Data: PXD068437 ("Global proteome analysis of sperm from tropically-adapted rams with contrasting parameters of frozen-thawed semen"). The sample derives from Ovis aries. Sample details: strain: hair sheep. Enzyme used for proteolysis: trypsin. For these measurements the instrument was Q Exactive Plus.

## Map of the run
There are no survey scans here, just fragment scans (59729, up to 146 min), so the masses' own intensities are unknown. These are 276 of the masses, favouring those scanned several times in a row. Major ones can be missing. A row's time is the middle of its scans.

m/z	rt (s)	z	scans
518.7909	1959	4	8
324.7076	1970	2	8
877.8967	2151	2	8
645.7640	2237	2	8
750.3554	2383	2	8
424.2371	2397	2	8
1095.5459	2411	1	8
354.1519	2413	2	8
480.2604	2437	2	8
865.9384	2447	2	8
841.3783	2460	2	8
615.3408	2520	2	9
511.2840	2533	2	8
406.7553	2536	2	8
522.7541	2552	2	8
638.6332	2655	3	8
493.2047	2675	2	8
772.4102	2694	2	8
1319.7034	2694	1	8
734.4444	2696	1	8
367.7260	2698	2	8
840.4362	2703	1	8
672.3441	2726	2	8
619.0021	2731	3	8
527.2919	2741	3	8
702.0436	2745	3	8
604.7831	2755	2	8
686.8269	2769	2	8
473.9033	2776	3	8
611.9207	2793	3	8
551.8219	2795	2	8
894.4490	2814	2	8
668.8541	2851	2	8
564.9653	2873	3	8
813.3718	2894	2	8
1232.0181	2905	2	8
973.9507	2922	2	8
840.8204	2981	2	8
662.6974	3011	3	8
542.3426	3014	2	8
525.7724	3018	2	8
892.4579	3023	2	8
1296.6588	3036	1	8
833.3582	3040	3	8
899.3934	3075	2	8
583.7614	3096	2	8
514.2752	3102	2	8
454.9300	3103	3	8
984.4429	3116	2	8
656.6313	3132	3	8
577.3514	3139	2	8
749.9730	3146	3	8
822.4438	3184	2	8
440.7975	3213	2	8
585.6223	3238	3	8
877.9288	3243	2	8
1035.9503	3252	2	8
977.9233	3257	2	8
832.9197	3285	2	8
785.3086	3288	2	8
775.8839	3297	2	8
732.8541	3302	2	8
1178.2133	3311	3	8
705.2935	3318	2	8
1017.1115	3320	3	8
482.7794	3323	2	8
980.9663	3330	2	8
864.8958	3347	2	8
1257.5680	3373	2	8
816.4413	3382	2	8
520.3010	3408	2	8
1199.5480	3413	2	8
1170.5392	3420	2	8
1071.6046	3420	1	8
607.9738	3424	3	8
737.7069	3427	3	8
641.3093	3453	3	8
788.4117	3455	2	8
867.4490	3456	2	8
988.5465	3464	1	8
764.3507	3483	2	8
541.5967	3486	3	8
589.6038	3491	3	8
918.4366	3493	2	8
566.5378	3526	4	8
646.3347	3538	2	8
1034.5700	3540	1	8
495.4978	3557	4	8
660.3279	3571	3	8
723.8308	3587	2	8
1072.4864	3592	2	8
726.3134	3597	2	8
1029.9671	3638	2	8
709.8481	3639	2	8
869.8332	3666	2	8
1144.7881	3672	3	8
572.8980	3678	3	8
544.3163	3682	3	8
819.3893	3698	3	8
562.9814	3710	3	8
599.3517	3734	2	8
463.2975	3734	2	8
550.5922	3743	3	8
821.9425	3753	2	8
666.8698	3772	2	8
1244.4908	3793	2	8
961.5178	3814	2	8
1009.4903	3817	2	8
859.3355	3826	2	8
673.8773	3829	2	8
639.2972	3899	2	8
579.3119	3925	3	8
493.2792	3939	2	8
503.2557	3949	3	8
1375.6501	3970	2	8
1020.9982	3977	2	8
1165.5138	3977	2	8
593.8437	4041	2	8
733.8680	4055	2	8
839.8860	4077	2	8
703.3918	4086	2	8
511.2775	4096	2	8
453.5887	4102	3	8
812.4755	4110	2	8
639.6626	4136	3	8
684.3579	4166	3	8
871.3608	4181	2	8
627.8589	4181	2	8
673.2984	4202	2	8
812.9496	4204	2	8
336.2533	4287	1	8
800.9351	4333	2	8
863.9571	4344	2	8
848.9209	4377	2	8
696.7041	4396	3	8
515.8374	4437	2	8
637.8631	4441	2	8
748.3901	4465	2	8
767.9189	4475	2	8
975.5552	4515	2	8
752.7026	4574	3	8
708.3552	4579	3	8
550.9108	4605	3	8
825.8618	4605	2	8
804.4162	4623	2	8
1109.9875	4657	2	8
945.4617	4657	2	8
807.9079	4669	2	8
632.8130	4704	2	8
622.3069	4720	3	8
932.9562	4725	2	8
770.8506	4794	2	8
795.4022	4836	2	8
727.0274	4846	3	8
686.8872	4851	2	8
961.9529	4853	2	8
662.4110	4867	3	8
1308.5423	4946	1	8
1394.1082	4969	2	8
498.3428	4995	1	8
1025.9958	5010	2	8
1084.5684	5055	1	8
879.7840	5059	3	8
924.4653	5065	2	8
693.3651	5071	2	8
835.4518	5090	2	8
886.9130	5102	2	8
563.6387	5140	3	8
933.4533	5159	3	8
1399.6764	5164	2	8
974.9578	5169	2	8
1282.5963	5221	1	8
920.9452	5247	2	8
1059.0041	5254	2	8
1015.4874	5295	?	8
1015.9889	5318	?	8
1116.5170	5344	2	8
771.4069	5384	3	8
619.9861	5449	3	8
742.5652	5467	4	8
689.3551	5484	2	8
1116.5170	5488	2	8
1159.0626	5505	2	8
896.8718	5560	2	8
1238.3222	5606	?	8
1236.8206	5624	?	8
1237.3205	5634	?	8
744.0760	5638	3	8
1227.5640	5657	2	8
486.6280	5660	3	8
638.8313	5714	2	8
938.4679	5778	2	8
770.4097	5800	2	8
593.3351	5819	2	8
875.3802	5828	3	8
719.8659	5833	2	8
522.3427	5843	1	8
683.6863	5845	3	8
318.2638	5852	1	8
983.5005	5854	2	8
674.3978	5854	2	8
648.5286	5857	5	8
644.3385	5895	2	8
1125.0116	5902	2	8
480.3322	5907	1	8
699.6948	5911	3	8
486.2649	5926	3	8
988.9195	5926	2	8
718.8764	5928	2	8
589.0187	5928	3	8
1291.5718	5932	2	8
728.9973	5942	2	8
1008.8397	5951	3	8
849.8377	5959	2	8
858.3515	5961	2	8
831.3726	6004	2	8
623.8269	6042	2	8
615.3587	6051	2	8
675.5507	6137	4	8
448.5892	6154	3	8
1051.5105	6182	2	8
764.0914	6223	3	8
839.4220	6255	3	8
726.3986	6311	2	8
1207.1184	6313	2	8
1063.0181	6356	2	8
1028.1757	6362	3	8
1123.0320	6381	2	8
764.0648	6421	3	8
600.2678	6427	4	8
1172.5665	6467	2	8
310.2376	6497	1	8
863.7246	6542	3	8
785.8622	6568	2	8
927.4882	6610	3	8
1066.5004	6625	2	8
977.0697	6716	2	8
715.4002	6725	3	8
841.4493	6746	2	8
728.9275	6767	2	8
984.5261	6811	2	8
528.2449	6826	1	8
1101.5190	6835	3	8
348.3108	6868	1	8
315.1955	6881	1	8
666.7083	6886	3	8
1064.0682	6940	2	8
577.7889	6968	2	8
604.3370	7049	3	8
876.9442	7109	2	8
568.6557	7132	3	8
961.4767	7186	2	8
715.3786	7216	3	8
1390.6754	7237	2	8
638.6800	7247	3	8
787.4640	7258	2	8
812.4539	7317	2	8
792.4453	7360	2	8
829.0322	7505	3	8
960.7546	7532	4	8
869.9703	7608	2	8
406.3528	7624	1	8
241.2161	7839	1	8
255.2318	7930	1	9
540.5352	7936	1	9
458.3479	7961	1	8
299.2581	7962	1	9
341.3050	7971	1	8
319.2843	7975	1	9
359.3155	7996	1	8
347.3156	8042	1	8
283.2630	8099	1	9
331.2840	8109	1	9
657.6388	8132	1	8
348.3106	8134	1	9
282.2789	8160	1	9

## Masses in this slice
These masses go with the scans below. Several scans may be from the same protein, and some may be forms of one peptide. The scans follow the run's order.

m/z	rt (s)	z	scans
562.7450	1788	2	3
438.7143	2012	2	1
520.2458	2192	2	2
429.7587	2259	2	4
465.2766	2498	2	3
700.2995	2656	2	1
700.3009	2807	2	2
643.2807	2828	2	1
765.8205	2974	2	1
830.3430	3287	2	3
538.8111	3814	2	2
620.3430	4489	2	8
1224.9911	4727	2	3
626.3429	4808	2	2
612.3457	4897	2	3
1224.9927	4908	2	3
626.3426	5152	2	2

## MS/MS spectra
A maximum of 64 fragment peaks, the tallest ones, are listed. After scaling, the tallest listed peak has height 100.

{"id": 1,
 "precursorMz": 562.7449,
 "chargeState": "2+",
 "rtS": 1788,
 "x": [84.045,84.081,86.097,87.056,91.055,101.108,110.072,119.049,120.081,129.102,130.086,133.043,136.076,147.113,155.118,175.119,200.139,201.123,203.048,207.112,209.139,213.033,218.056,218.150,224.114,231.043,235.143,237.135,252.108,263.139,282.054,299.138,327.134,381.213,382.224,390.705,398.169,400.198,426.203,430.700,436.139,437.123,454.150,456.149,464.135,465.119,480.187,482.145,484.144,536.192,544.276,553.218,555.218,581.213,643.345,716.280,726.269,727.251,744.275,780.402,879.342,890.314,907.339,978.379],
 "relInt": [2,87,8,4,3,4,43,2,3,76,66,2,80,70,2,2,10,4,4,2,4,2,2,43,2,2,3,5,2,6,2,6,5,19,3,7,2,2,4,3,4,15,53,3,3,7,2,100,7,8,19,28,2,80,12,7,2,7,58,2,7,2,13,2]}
Sequence: C(+39.99)SNHVYYAK (prob. 75%); anything else (prob. 25%)
Peak identities: 84.081 Imm-K-17, 87.056 Imm-N, 101.108 Imm-K, 110.072 Imm-H, 129.102 y1-18, 130.086 y1-17, 136.076 Imm-Y, 147.113 y1, 200.139 y2-18, 201.123 y2-17, 203.048 a2, 209.139 internal HV-28, 213.033 b2-18, 218.150 y2, 224.114 internal NH-28, 231.043 b2, 235.143 internal VY-28, 237.135 internal HV, 252.108 internal NH, 263.139 internal VY, 299.138 internal YY-28, 327.134 internal YY, 381.213 y3, 390.705 y6^2+, 398.169 internal YYA, 400.198 internal HVY, 426.203 internal VYY, 454.150 a4, 464.135 b4-18, 465.119 b4-17, 482.145 b4, 544.276 y4, 553.218 a5, 581.213 b5, 643.345 y5, 716.280 a6, 726.269 b6-18, 727.251 b6-17, 744.275 b6, 780.402 y6, 879.342 a7, 890.314 b7-17, 907.339 b7, 978.379 b8

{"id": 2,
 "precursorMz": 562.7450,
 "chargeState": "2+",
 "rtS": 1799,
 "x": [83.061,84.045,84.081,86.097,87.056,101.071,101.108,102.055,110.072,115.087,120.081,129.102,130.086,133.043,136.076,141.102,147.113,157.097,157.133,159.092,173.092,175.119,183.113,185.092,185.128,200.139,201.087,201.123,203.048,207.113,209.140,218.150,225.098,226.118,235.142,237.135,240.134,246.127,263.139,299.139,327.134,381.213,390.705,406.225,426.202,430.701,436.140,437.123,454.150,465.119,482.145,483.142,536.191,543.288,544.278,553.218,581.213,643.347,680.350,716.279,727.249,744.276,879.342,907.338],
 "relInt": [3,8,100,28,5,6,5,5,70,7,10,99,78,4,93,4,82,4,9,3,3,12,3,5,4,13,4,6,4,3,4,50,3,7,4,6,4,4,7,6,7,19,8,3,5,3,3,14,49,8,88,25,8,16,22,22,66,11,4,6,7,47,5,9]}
Sequence: C(+39.99)SNHVYYAK (prob. 70%); anything else (prob. 30%)
Peak identities: 84.081 Imm-K-17, 87.056 Imm-N, 101.108 Imm-K, 110.072 Imm-H, 129.102 y1-18, 130.086 y1-17, 136.076 Imm-Y, 147.113 y1, 200.139 y2-18, 201.123 y2-17, 203.048 a2, 209.140 internal HV-28, 218.150 y2, 235.142 internal VY-28, 237.135 internal HV, 263.139 internal VY, 299.139 internal YY-28, 327.134 internal YY, 381.213 y3, 390.705 y6^2+, 426.202 internal VYY, 454.150 a4, 465.119 b4-17, 482.145 b4, 544.278 y4, 553.218 a5, 581.213 b5, 643.347 y5, 716.279 a6, 727.249 b6-17, 744.276 b6, 879.342 a7, 907.338 b7

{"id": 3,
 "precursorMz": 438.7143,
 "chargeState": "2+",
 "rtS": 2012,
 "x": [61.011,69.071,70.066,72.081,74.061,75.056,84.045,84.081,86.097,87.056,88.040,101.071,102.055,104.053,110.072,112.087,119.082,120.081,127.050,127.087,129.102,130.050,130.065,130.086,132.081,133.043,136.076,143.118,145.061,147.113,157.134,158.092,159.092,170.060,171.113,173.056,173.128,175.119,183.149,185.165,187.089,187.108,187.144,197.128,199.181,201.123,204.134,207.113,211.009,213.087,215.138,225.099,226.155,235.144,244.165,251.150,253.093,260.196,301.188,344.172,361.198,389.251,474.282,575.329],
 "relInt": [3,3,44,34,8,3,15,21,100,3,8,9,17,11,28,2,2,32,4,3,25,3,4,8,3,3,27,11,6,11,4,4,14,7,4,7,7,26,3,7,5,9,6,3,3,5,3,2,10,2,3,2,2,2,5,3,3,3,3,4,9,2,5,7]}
Sequence: DGETIWR (prob. 75%); anything else (prob. 25%)
Peak identities: 74.061 Imm-T, 84.045 Imm-E-18, 86.097 Imm-L/I, 88.040 a1, 102.055 Imm-E, 112.087 Imm-R-17, 145.061 a2, 158.092 y1-17, 159.092 Imm-W, 173.056 b2, 175.119 y1, 344.172 y2-17, 361.198 y2, 474.282 y3, 575.329 y4

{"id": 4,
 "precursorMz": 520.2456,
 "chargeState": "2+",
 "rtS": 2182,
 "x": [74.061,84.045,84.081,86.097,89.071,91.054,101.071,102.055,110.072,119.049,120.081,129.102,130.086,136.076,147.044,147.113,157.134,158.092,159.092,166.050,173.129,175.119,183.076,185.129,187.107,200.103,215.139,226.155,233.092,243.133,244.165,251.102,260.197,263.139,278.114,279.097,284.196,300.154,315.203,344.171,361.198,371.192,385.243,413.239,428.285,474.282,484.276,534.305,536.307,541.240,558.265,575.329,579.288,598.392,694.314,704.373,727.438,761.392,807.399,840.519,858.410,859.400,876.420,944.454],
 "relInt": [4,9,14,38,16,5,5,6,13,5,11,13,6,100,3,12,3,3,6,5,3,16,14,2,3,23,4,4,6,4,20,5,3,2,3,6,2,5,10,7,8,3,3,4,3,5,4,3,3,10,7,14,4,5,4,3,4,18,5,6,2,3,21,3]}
Sequence: YDGETIWR (prob. 99%)
Peak identities: 74.061 Imm-T, 84.045 Imm-E-18, 86.097 Imm-L/I, 102.055 Imm-E, 136.076 Imm-Y, 158.092 y1-17, 159.092 Imm-W, 175.119 y1, 215.139 internal TI, 251.102 a2, 279.097 b2, 344.171 y2-17, 361.198 y2, 474.282 y3, 575.329 y4, 704.373 y5, 761.392 y6, 858.410 y7-18, 859.400 y7-17, 876.420 y7

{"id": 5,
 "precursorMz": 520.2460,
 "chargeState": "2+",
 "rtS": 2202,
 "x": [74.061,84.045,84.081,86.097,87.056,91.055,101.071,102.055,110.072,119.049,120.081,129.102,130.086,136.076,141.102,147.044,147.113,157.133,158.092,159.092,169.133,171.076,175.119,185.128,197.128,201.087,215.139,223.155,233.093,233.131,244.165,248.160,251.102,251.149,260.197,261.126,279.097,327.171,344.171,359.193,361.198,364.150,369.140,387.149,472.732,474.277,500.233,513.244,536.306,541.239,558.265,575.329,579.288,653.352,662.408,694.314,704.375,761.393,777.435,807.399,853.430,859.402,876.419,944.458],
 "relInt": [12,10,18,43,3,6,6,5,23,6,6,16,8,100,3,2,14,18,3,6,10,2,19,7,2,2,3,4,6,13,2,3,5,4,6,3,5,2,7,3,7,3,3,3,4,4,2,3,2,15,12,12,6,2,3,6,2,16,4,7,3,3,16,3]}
Same precursor as scan 4 and at about the same time. Shared peaks include that scan's b2, y1, y2, y3, y4, y5, y6 and y7.
Sequence: YDGETIWR (prob. 99%)
Peak identities: 74.061 Imm-T, 84.045 Imm-E-18, 86.097 Imm-L/I, 102.055 Imm-E, 136.076 Imm-Y, 158.092 y1-17, 159.092 Imm-W, 175.119 y1, 197.128 internal TI-18, 215.139 internal TI, 251.102 a2, 279.097 b2, 344.171 y2-17, 361.198 y2, 474.277 y3, 575.329 y4, 704.375 y5, 761.393 y6, 876.419 y7

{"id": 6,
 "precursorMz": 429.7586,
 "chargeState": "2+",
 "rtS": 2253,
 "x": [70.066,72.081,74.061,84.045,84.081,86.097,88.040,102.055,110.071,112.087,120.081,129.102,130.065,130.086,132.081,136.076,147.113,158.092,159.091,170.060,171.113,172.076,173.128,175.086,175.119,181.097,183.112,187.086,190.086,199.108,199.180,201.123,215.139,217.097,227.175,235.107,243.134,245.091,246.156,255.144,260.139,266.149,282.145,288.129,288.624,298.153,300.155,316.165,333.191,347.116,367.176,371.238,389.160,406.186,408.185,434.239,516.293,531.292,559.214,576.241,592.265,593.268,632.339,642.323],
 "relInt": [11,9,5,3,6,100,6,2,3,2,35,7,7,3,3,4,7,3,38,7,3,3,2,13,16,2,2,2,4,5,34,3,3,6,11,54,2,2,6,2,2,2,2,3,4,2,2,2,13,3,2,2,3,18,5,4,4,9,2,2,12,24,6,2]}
Sequence: LLTPTWK (prob. 80%); anything else (prob. 20%)
Peak identities: 70.066 Imm-P, 74.061 Imm-T, 84.081 Imm-K-17, 86.097 Imm-L/I, 129.102 y1-18, 130.086 y1-17, 147.113 y1, 159.091 Imm-W, 171.113 internal TP-28, 181.097 internal TP-18, 199.108 internal TP, 199.180 a2, 215.139 internal LT, 227.175 b2, 266.149 y4^2+, 282.145 internal TPT-18, 300.155 internal TPT, 316.165 y2-17, 333.191 y2, 434.239 y3, 531.292 y4, 632.339 y5

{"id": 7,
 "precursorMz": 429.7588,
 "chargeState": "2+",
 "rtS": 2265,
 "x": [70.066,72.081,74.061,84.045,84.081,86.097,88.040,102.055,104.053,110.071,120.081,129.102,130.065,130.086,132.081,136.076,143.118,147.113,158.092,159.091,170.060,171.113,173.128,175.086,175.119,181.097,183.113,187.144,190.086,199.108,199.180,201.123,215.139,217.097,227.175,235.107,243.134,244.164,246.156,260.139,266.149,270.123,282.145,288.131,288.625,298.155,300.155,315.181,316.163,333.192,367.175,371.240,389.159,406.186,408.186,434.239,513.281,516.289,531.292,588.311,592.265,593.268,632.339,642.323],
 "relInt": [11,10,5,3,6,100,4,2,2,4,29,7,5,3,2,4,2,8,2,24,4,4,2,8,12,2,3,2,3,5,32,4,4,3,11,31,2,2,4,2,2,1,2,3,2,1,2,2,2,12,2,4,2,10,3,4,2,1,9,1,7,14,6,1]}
Sequence: LLTPTWK (prob. 99%)
Peak identities: 70.066 Imm-P, 74.061 Imm-T, 84.081 Imm-K-17, 86.097 Imm-L/I, 129.102 y1-18, 130.086 y1-17, 147.113 y1, 159.091 Imm-W, 171.113 internal TP-28, 181.097 internal TP-18, 187.144 internal LT-28, 199.108 internal TP, 199.180 a2, 215.139 internal LT, 227.175 b2, 266.149 y4^2+, 282.145 internal TPT-18, 300.155 internal TPT, 315.181 y2-18, 316.163 y2-17, 333.192 y2, 434.239 y3, 513.281 y4-18, 531.292 y4, 632.339 y5

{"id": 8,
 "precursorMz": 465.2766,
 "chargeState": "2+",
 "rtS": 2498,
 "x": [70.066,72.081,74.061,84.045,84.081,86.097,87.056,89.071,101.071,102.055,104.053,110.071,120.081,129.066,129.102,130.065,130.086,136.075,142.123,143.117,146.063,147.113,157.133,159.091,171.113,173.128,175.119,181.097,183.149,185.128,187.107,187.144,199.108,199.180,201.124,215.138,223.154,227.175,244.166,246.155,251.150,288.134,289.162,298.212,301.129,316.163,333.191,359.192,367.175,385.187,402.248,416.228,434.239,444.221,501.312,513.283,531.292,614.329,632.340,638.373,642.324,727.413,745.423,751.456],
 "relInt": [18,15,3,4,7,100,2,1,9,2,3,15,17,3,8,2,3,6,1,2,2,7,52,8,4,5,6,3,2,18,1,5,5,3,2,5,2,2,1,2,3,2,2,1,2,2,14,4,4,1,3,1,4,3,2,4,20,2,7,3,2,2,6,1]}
Against scan 7, this peptide measures about 71.04 Da heavier. The peaks in common include scan 7's y1, y2, y3, y4 and y5. Shifted by that mass: scan 7's b2 to 298.212 (b3 here).
Sequence: ALLTPTWK (prob. 99%)
Peak identities: 70.066 Imm-P, 74.061 Imm-T, 84.081 Imm-K-17, 86.097 Imm-L/I, 129.102 y1-18, 130.086 y1-17, 147.113 y1, 157.133 a2, 159.091 Imm-W, 171.113 internal TP-28, 181.097 internal TP-18, 185.128 b2, 187.144 internal LT-28, 199.108 internal TP, 199.180 internal LL-28, 215.138 internal LT, 227.175 internal LL, 288.134 internal TW, 298.212 b3, 316.163 y2-17, 333.191 y2, 367.175 internal PTW-18, 385.187 internal PTW, 416.228 y3-18, 434.239 y3, 513.283 y4-18, 531.292 y4, 614.329 y5-18, 632.340 y5, 727.413 y6-18, 745.423 y6

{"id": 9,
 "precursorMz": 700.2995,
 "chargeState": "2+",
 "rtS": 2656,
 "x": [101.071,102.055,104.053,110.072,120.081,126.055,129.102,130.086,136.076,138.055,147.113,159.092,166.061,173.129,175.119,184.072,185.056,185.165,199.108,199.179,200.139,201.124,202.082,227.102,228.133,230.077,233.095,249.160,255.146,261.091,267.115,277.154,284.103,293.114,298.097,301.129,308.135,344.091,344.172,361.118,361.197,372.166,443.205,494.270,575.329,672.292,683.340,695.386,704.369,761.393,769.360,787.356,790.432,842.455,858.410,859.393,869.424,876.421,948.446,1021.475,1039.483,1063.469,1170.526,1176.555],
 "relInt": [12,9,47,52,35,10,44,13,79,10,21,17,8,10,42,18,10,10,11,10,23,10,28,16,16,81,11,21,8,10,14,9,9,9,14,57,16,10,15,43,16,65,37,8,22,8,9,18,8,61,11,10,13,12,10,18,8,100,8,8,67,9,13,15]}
Compared with scan 5, the neutral mass is about 360.11 Da heavier. Shared peaks include scan 5's y1, y2, y4, y5, y6 and y7.
Sequence: NDMYDGETIWR (prob. 99%)
Peak identities: 102.055 Imm-E, 104.053 Imm-M, 136.076 Imm-Y, 159.092 Imm-W, 175.119 y1, 202.082 a2, 230.077 b2, 344.091 b3-17, 344.172 y2-17, 361.118 b3, 361.197 y2, 575.329 y4, 704.369 y5, 761.393 y6, 858.410 y7-18, 859.393 y7-17, 876.421 y7, 1021.475 y8-18, 1039.483 y8, 1170.526 y9

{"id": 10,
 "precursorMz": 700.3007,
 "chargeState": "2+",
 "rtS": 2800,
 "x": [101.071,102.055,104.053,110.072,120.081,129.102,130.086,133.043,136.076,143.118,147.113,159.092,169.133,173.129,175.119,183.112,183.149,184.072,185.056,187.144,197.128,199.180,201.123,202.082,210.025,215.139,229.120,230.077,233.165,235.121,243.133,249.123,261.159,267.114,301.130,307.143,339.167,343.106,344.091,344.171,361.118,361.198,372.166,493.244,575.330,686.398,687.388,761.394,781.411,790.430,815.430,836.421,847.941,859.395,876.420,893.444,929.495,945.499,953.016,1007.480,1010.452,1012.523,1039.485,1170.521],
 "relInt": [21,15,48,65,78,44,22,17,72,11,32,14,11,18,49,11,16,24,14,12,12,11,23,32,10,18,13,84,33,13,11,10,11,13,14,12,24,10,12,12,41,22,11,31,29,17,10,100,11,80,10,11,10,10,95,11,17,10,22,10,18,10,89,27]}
Same precursor as scan 9, but 2 min later. The peaks in common include that scan's b3, y1, y2, y4, y6, y7, y8 and y9.
Sequence: NDMYDGETIWR (prob. 99%)
Peak identities: 102.055 Imm-E, 104.053 Imm-M, 136.076 Imm-Y, 159.092 Imm-W, 175.119 y1, 187.144 internal TI-28, 197.128 internal TI-18, 202.082 a2, 215.139 internal TI, 230.077 b2, 343.106 b3-18, 344.091 b3-17, 344.171 y2-17, 361.118 b3, 361.198 y2, 575.330 y4, 761.394 y6, 859.395 y7-17, 876.420 y7, 1039.485 y8, 1170.521 y9

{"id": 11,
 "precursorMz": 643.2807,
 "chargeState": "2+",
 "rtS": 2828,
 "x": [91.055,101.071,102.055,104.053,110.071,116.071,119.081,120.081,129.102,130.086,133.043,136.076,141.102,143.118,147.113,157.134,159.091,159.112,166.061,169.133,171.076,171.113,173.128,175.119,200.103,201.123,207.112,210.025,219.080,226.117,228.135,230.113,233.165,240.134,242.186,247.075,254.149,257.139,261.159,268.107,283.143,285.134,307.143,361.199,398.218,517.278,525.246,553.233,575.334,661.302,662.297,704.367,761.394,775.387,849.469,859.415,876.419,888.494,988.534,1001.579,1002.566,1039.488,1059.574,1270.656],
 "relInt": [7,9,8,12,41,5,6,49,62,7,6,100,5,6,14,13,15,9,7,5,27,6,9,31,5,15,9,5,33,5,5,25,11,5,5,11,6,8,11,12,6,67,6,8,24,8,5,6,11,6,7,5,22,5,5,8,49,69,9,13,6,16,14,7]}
Relative to scan 9, the neutral mass is about 114.04 Da lighter. The peaks in common include that scan's y1, y2, y4, y5, y6, y7 and y8. Shifted by that mass: that scan's b3 to 247.075 (b2 here).
Sequence: DMYDGETIWR (prob. 99%)
Peak identities: 102.055 Imm-E, 104.053 Imm-M, 136.076 Imm-Y, 159.091 Imm-W, 175.119 y1, 219.080 a2, 247.075 b2, 361.199 y2, 575.334 y4, 704.367 y5, 761.394 y6, 876.419 y7, 1039.488 y8

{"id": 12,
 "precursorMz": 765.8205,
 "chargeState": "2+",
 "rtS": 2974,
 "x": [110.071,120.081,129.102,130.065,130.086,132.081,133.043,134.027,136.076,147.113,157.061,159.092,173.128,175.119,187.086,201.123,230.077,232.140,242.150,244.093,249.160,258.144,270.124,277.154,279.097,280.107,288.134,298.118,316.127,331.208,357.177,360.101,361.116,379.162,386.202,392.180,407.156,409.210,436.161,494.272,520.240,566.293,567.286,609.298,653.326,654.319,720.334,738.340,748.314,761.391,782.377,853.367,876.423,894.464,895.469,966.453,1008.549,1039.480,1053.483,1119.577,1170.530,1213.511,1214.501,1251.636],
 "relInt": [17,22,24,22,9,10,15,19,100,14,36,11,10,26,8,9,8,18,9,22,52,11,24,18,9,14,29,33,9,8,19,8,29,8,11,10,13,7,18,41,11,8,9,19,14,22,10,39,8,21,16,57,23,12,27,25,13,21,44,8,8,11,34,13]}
Against scan 10, the neutral mass is about 131.04 Da heavier. Shared peaks include that scan's y1, y6, y7, y8 and y9. Moved by the same mass: that scan's b2 to 361.116 (b3 here).
Sequence: MNDMYDGETIWR (prob. 70%); anything else (prob. 30%)
Peak identities: 136.076 Imm-Y, 159.092 Imm-W, 175.119 y1, 361.116 b3, 520.240 y8^2+, 761.391 y6, 876.423 y7, 1039.480 y8, 1170.530 y9

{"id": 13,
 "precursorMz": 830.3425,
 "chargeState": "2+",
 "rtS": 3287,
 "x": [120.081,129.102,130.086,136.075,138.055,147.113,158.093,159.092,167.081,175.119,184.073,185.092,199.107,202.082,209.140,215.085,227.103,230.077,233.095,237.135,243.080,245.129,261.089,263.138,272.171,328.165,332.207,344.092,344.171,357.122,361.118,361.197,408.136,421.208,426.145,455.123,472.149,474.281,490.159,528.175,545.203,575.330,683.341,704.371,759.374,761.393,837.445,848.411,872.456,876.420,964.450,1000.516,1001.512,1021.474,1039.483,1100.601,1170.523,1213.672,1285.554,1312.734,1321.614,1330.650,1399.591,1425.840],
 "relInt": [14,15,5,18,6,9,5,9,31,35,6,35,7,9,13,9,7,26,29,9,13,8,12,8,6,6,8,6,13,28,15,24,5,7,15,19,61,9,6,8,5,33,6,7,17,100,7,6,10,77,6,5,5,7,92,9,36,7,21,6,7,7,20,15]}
Compared with scan 10, this peptide measures about 260.08 Da heavier. Recurring here: scan 10's y1, y2, y4, y6, y7, y8 and y9. Moved by the same mass: scan 10's b2 to 490.159 (b4 here).
Sequence: EMNDMYDGETIWR (prob. 99%)
Peak identities: 136.075 Imm-Y, 158.093 y1-17, 159.092 Imm-W, 175.119 y1, 202.082 internal ND-28, 230.077 internal ND, 233.095 a2, 243.080 b2-18, 261.089 b2, 344.171 y2-17, 357.122 b3-18, 361.118 internal MND, 361.197 y2, 472.149 b4-18, 474.281 y3, 490.159 b4, 575.330 y4, 704.371 y5, 761.393 y6, 876.420 y7, 1021.474 y8-18, 1039.483 y8, 1170.523 y9, 1285.554 y10, 1399.591 y11

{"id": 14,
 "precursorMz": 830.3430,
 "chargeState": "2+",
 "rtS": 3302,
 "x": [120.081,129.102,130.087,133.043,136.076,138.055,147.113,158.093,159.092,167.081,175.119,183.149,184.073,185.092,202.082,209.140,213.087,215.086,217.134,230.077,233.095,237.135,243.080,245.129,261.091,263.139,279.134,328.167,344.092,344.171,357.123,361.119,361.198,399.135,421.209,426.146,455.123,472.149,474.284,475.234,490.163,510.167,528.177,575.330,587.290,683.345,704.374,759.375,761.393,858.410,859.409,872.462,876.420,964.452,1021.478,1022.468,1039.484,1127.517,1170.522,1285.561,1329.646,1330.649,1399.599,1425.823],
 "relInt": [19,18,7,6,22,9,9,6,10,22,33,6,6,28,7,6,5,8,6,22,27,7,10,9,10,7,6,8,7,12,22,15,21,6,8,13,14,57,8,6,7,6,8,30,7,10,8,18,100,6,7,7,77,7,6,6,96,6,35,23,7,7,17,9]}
Same precursor as scan 13 and at about the same time. Recurring here: scan 13's y4, y5, y6, y7, y8, y9, y10 and y11.
Sequence: EMNDMYDGETIWR (prob. 99%)
Peak identities: 136.076 Imm-Y, 158.093 y1-17, 159.092 Imm-W, 175.119 y1, 202.082 internal ND-28, 230.077 internal ND, 233.095 a2, 243.080 b2-18, 261.091 b2, 344.171 y2-17, 357.123 b3-18, 361.119 internal MND, 361.198 y2, 472.149 b4-18, 474.284 y3, 490.163 b4, 575.330 y4, 704.374 y5, 761.393 y6, 858.410 y7-18, 876.420 y7, 1021.478 y8-18, 1039.484 y8, 1170.522 y9, 1285.561 y10, 1399.599 y11

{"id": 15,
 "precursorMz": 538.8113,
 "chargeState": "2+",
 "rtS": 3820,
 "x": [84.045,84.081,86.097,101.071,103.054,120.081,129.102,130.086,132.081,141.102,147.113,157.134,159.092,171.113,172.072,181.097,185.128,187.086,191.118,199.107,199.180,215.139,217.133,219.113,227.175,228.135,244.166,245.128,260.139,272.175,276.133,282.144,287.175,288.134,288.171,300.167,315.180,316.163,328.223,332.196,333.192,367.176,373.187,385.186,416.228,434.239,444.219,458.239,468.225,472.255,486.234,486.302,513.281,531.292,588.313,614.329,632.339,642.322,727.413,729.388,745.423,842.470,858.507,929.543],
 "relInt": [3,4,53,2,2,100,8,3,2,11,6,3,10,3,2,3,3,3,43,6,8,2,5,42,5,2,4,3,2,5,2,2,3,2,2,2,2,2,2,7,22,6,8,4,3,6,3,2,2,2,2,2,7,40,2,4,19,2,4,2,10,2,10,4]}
Compared with scan 8, this peptide measures about 147.07 Da heavier. The peaks in common include that scan's y1, y2, y3, y4, y5 and y6. Shifted by that mass: that scan's b2 to 332.196 (b3 here).
Sequence: FALLTPTWK (prob. 99%)
Peak identities: 84.081 Imm-K-17, 86.097 Imm-L/I, 120.081 Imm-F, 129.102 y1-18, 130.086 y1-17, 147.113 y1, 157.134 internal AL-28, 159.092 Imm-W, 171.113 internal TP-28, 181.097 internal TP-18, 185.128 internal AL, 191.118 a2, 199.107 internal TP, 199.180 internal LL-28, 215.139 internal LT, 219.113 b2, 227.175 internal LL, 260.139 internal TW-28, 288.134 internal TW, 315.180 y2-18, 316.163 y2-17, 328.223 internal LLT, 332.196 b3, 333.192 y2, 367.176 internal PTW-18, 385.186 internal PTW, 416.228 y3-18, 434.239 y3, 486.234 internal TPTW, 513.281 y4-18, 531.292 y4, 614.329 y5-18, 632.339 y5, 727.413 y6-18, 745.423 y6, 858.507 y7, 929.543 y8

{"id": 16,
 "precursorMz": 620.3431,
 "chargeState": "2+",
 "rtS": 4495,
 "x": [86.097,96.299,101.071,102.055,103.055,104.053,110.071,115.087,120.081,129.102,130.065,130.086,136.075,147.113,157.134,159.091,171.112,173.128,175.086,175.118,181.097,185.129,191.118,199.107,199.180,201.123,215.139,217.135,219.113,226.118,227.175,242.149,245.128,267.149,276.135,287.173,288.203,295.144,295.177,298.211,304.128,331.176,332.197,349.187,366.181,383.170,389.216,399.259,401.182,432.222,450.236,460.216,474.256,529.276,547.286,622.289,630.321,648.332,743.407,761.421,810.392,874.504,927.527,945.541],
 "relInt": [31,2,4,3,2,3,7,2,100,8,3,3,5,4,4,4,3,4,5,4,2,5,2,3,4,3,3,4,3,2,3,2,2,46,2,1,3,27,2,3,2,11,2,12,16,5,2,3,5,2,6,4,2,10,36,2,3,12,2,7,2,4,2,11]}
Sequence: FFALLTPTW(+15.99)K (prob. 90%)
Peak identities: 86.097 Imm-L/I, 120.081 Imm-F, 129.102 y1-18, 130.086 y1-17, 147.113 y1, 157.134 internal AL-28, 159.091 Imm-W, 171.112 internal TP-28, 181.097 internal TP-18, 185.129 internal AL, 191.118 internal FA-28, 199.107 internal TP, 199.180 internal LL-28, 215.139 internal LT, 219.113 internal FA, 227.175 internal LL, 267.149 a2, 276.135 internal TW(+15.99)-28, 295.144 b2, 298.211 internal ALL, 304.128 internal TW(+15.99), 331.176 y2-18, 332.197 internal FAL, 349.187 y2, 366.181 b3, 383.170 internal PTW(+15.99)-18, 399.259 internal ALLT, 401.182 internal PTW(+15.99), 432.222 y3-18, 450.236 y3, 529.276 y4-18, 547.286 y4, 630.321 y5-18, 648.332 y5, 743.407 y6-18, 761.421 y6, 874.504 y7, 927.527 y8-18, 945.541 y8

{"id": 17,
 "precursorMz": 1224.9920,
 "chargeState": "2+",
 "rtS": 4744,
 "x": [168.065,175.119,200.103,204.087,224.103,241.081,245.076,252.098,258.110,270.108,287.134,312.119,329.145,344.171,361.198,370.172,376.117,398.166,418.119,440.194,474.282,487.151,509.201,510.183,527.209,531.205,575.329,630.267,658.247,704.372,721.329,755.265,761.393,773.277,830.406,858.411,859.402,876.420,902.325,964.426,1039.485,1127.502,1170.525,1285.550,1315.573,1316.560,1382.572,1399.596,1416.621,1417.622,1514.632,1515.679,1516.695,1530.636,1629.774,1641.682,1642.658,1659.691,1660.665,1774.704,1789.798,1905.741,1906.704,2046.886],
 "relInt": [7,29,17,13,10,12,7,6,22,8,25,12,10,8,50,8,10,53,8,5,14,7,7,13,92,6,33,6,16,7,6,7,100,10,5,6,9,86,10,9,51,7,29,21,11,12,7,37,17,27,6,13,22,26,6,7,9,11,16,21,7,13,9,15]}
Compared with scan 14, the neutral mass is about 789.30 Da heavier. Recurring here: that scan's y4, y5, y6, y7, y8, y9, y10 and y11.
Sequence: QSAQEMDEMNDMYDGETIWR (prob. 99%)
Peak identities: 175.119 y1, 200.103 internal AQ, 245.076 internal DE, 258.110 internal QE, 270.108 b3-17, 287.134 b3, 329.145 internal AQE, 344.171 y2-17, 361.198 y2, 376.117 internal EMD, 398.166 b4-17, 474.282 y3, 527.209 b5-17, 575.329 y4, 658.247 b6-17, 704.372 y5, 761.393 y6, 773.277 b7-17, 858.411 y7-18, 859.402 y7-17, 876.420 y7, 902.325 b8-17, 1039.485 y8, 1170.525 y9, 1285.550 y10, 1382.572 y11-17, 1399.596 y11, 1530.636 y12, 1642.658 y13-17, 1659.691 y13, 1774.704 y14, 1905.741 y15

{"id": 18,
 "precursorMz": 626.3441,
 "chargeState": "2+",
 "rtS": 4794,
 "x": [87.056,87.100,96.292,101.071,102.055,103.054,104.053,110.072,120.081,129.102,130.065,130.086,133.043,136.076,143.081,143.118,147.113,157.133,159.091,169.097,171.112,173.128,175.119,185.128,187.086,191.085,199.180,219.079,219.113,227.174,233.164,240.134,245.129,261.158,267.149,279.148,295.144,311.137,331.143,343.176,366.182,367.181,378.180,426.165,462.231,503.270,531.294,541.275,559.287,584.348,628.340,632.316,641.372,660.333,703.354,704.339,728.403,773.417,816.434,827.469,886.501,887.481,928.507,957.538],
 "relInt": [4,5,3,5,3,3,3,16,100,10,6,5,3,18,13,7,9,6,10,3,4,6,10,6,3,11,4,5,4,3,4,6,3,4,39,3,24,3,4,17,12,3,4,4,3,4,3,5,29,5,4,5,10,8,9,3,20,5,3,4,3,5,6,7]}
Against scan 16, the neutral mass is about 12.00 Da heavier. Recurring here: scan 16's b2, b3 and y1. Moved by the same mass: scan 16's y3 to 462.231, y4 to 559.287, y5 to 660.333, y6 to 773.417, y7 to 886.501.
Sequence: FFALLTPT(+27.99)WK (prob. 85%); anything else (prob. 15%)
Peak identities: 120.081 Imm-F, 129.102 y1-18, 130.086 y1-17, 147.113 y1, 157.133 internal AL-28, 159.091 Imm-W, 185.128 internal AL, 199.180 internal LL-28, 219.113 internal FA, 227.174 internal LL, 267.149 a2, 295.144 b2, 366.182 b3, 462.231 y3, 541.275 y4-18, 559.287 y4, 660.333 y5, 773.417 y6, 886.501 y7, 957.538 y8

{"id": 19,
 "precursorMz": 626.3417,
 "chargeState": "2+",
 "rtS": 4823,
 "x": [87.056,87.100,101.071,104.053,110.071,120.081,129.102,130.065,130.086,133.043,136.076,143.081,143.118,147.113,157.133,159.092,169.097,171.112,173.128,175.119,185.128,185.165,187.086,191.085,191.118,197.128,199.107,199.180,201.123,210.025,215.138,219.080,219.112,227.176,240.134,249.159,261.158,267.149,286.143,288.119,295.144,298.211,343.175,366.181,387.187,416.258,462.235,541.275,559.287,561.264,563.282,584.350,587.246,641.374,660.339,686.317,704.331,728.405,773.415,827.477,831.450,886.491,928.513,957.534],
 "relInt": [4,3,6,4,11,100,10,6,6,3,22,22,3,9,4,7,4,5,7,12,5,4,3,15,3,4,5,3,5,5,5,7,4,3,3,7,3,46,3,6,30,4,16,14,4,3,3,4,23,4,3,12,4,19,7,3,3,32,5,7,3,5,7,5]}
Same precursor as scan 18 and at about the same time. Recurring here: that scan's b3, y1, y3, y4, y5, y6, y7 and y8.
Sequence: FFALLTPT(+27.99)WK (prob. 85%); anything else (prob. 15%)
Peak identities: 120.081 Imm-F, 129.102 y1-18, 130.086 y1-17, 147.113 y1, 157.133 internal AL-28, 159.092 Imm-W, 171.112 internal TP-28, 185.128 internal AL, 191.118 internal FA-28, 197.128 internal LT-18, 199.107 internal TP, 199.180 internal LL-28, 215.138 internal LT, 219.112 internal FA, 227.176 internal LL, 267.149 a2, 295.144 b2, 298.211 internal ALL, 366.181 b3, 462.235 y3, 541.275 y4-18, 559.287 y4, 660.339 y5, 773.415 y6, 886.491 y7, 957.534 y8

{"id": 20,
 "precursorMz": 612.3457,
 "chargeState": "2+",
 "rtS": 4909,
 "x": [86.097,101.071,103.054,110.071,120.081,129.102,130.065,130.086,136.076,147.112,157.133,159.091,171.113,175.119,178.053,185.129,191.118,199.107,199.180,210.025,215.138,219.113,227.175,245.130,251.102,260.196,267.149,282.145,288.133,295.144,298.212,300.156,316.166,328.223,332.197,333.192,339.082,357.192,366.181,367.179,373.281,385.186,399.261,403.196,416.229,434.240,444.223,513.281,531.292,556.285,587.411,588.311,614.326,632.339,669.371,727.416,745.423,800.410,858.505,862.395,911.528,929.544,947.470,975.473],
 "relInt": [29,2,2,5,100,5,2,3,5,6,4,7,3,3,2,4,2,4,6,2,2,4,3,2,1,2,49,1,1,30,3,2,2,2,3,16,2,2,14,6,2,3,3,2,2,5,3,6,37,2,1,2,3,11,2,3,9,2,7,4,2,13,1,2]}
Against scan 16, this peptide measures about 15.99 Da lighter. The peaks in common include that scan's b2, b3 and y1. Shifted by that mass: that scan's y2 to 333.192, y3 to 434.240, y4 to 531.292, y5 to 632.339, y6 to 745.423.
Sequence: FFALLTPTWK (prob. 99%)
Peak identities: 86.097 Imm-L/I, 120.081 Imm-F, 129.102 y1-18, 130.086 y1-17, 147.112 y1, 157.133 internal AL-28, 159.091 Imm-W, 171.113 internal TP-28, 185.129 internal AL, 191.118 internal FA-28, 199.107 internal TP, 199.180 internal LL-28, 215.138 internal LT, 219.113 internal FA, 227.175 internal LL, 267.149 a2, 282.145 internal TPT-18, 288.133 internal TW, 295.144 b2, 298.212 internal ALL, 300.156 internal TPT, 316.166 y2-17, 328.223 internal LLT, 332.197 internal FAL, 333.192 y2, 366.181 b3, 367.179 internal PTW-18, 385.186 internal PTW, 399.261 internal ALLT, 416.229 y3-18, 434.240 y3, 513.281 y4-18, 531.292 y4, 614.326 y5-18, 632.339 y5, 727.416 y6-18, 745.423 y6, 858.505 y7, 911.528 y8-18, 929.544 y8

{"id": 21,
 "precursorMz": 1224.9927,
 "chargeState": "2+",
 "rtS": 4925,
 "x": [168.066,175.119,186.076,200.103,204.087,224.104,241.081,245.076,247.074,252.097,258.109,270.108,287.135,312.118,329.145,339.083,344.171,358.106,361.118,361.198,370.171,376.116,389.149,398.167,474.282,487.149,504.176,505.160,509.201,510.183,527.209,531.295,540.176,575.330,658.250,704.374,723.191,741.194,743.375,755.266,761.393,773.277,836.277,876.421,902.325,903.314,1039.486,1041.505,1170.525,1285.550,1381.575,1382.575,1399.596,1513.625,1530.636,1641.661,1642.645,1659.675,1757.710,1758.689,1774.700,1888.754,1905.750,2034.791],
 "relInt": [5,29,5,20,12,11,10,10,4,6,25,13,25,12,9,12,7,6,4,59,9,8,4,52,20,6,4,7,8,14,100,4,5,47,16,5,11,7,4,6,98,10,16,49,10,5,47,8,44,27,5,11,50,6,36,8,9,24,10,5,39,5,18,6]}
The same precursor as scan 17, but 3 min later. Shared peaks include scan 17's y8, y9, y10, y11, y12, y13, y14 and y15.
Sequence: QSAQEMDEMNDMYDGETIWR (prob. 98%)
Peak identities: 175.119 y1, 200.103 internal AQ, 245.076 internal DE, 247.074 internal MD, 258.109 internal QE, 270.108 b3-17, 287.135 b3, 329.145 internal AQE, 344.171 y2-17, 358.106 internal EMD-18, 361.118 internal MND, 361.198 y2, 376.116 internal EMD, 389.149 internal QEM, 398.167 b4-17, 474.282 y3, 504.176 internal QEMD, 505.160 internal EMDE, 527.209 b5-17, 575.330 y4, 658.250 b6-17, 704.374 y5, 761.393 y6, 773.277 b7-17, 876.421 y7, 902.325 b8-17, 1039.486 y8, 1170.525 y9, 1285.550 y10, 1381.575 y11-18, 1382.575 y11-17, 1399.596 y11, 1530.636 y12, 1641.661 y13-18, 1642.645 y13-17, 1659.675 y13, 1774.700 y14, 1905.750 y15, 2034.791 y16

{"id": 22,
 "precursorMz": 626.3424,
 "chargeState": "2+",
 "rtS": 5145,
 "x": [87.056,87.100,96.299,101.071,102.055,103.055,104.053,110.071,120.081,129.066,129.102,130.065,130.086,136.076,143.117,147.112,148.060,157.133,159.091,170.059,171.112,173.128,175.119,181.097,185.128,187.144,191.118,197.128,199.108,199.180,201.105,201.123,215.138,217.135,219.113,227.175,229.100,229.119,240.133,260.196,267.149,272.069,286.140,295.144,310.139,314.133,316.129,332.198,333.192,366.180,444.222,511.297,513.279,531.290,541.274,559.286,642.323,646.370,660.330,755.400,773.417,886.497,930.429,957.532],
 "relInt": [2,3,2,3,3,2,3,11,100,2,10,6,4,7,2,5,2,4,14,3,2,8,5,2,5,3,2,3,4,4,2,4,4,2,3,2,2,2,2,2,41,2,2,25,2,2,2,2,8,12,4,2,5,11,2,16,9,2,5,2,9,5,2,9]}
The same precursor as scan 19, but 5 min later. The peaks in common include scan 19's b2, b3, y1, y4, y5, y6, y7 and y8.
Sequence: FFALLTPT(+27.99)WK (prob. 80%); FFALLT(+27.99)PTWK (prob. 10%)
These differ only in where the modification sits.
Peak identities (first sequence): 120.081 Imm-F, 129.102 y1-18, 130.086 y1-17, 147.112 y1, 157.133 internal AL-28, 159.091 Imm-W, 171.112 internal TP-28, 181.097 internal TP-18, 185.128 internal AL, 187.144 internal LT-28, 191.118 internal FA-28, 197.128 internal LT-18, 199.108 internal TP, 199.180 internal LL-28, 215.138 internal LT, 219.113 internal FA, 227.175 internal LL, 267.149 a2, 295.144 b2, 316.129 internal T(+27.99)W, 332.198 internal FAL, 333.192 y2, 366.180 b3, 444.222 y3-18, 541.274 y4-18, 559.286 y4, 642.323 y5-18, 660.330 y5, 755.400 y6-18, 773.417 y6, 886.497 y7, 957.532 y8

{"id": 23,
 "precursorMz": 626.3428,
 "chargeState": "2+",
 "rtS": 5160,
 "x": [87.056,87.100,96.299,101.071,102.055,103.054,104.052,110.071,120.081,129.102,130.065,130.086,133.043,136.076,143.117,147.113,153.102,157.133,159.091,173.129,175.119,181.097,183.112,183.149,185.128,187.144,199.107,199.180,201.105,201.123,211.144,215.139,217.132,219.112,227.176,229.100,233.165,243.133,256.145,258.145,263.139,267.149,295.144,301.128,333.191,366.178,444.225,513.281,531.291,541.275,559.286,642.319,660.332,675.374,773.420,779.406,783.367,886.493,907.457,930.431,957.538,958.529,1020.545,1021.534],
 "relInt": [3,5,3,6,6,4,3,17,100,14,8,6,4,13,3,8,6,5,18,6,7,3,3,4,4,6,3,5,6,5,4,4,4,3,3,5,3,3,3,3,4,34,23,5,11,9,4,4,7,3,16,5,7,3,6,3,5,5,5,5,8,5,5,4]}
The same precursor as scan 19, but 6 min later. Recurring here: that scan's b2, b3, y1, y4, y5, y6, y7 and y8.
Sequence: FFALLTPT(+27.99)WK (prob. 80%); FFALLT(+27.99)PTWK (prob. 5%)
These differ only in where the modification sits.
Peak identities (first sequence): 120.081 Imm-F, 129.102 y1-18, 130.086 y1-17, 147.113 y1, 157.133 internal AL-28, 159.091 Imm-W, 181.097 internal TP-18, 185.128 internal AL, 187.144 internal LT-28, 199.107 internal TP, 199.180 internal LL-28, 215.139 internal LT, 219.112 internal FA, 227.176 internal LL, 267.149 a2, 295.144 b2, 333.191 y2, 366.178 b3, 444.225 y3-18, 541.275 y4-18, 559.286 y4, 642.319 y5-18, 660.332 y5, 675.374 b6-18, 773.420 y6, 886.493 y7, 957.538 y8

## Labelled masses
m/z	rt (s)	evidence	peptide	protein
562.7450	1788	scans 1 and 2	C(+39.99)SNHVYYAK (uncertain)	Acrosin-binding protein (A0A836D5L5), if the peptide is right
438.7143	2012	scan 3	DGETIWR (uncertain)	Acrosin-binding protein (A0A836D5L5), if the peptide is right
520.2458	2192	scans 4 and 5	YDGETIWR	Acrosin-binding protein (A0A836D5L5)
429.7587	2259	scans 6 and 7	LLTPTWK	Acrosin-binding protein (A0A836D5L5)
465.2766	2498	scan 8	ALLTPTWK	Acrosin-binding protein (A0A836D5L5)
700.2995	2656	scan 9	NDMYDGETIWR	Acrosin-binding protein (A0A836D5L5)
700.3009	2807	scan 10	NDMYDGETIWR	Acrosin-binding protein (A0A836D5L5)
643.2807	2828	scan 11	DMYDGETIWR	Acrosin-binding protein (A0A836D5L5)
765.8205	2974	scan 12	MNDMYDGETIWR (uncertain)	Acrosin-binding protein (A0A836D5L5), if the peptide is right
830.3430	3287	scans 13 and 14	EMNDMYDGETIWR	Acrosin-binding protein (A0A836D5L5)
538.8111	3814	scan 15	FALLTPTWK	Acrosin-binding protein (A0A836D5L5)
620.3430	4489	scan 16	FFALLTPTW(+15.99)K	Acrosin-binding protein (A0A836D5L5)
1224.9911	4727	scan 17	QSAQEMDEMNDMYDGETIWR	Acrosin-binding protein (A0A836D5L5)
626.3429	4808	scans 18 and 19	FFALLTPT(+27.99)WK	Acrosin-binding protein (A0A836D5L5)
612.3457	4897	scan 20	FFALLTPTWK	Acrosin-binding protein (A0A836D5L5)
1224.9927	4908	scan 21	QSAQEMDEMNDMYDGETIWR	Acrosin-binding protein (A0A836D5L5)
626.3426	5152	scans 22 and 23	FFALLTPT(+27.99)WK (site uncertain)	Acrosin-binding protein (A0A836D5L5)

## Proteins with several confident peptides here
- Scans 4, 5, 7, 8, 9, 10, 11, 13, 14, 15, 16, 17, 18, 19, 20, 21, 22 and 23: 9 peptides of Acrosin-binding protein (JEQ12_015028, A0A836D5L5). These scans cover residues 243-252 and 507-526 of its 760 residues. Scans 1, 2, 3, 6 and 12 may belong here too.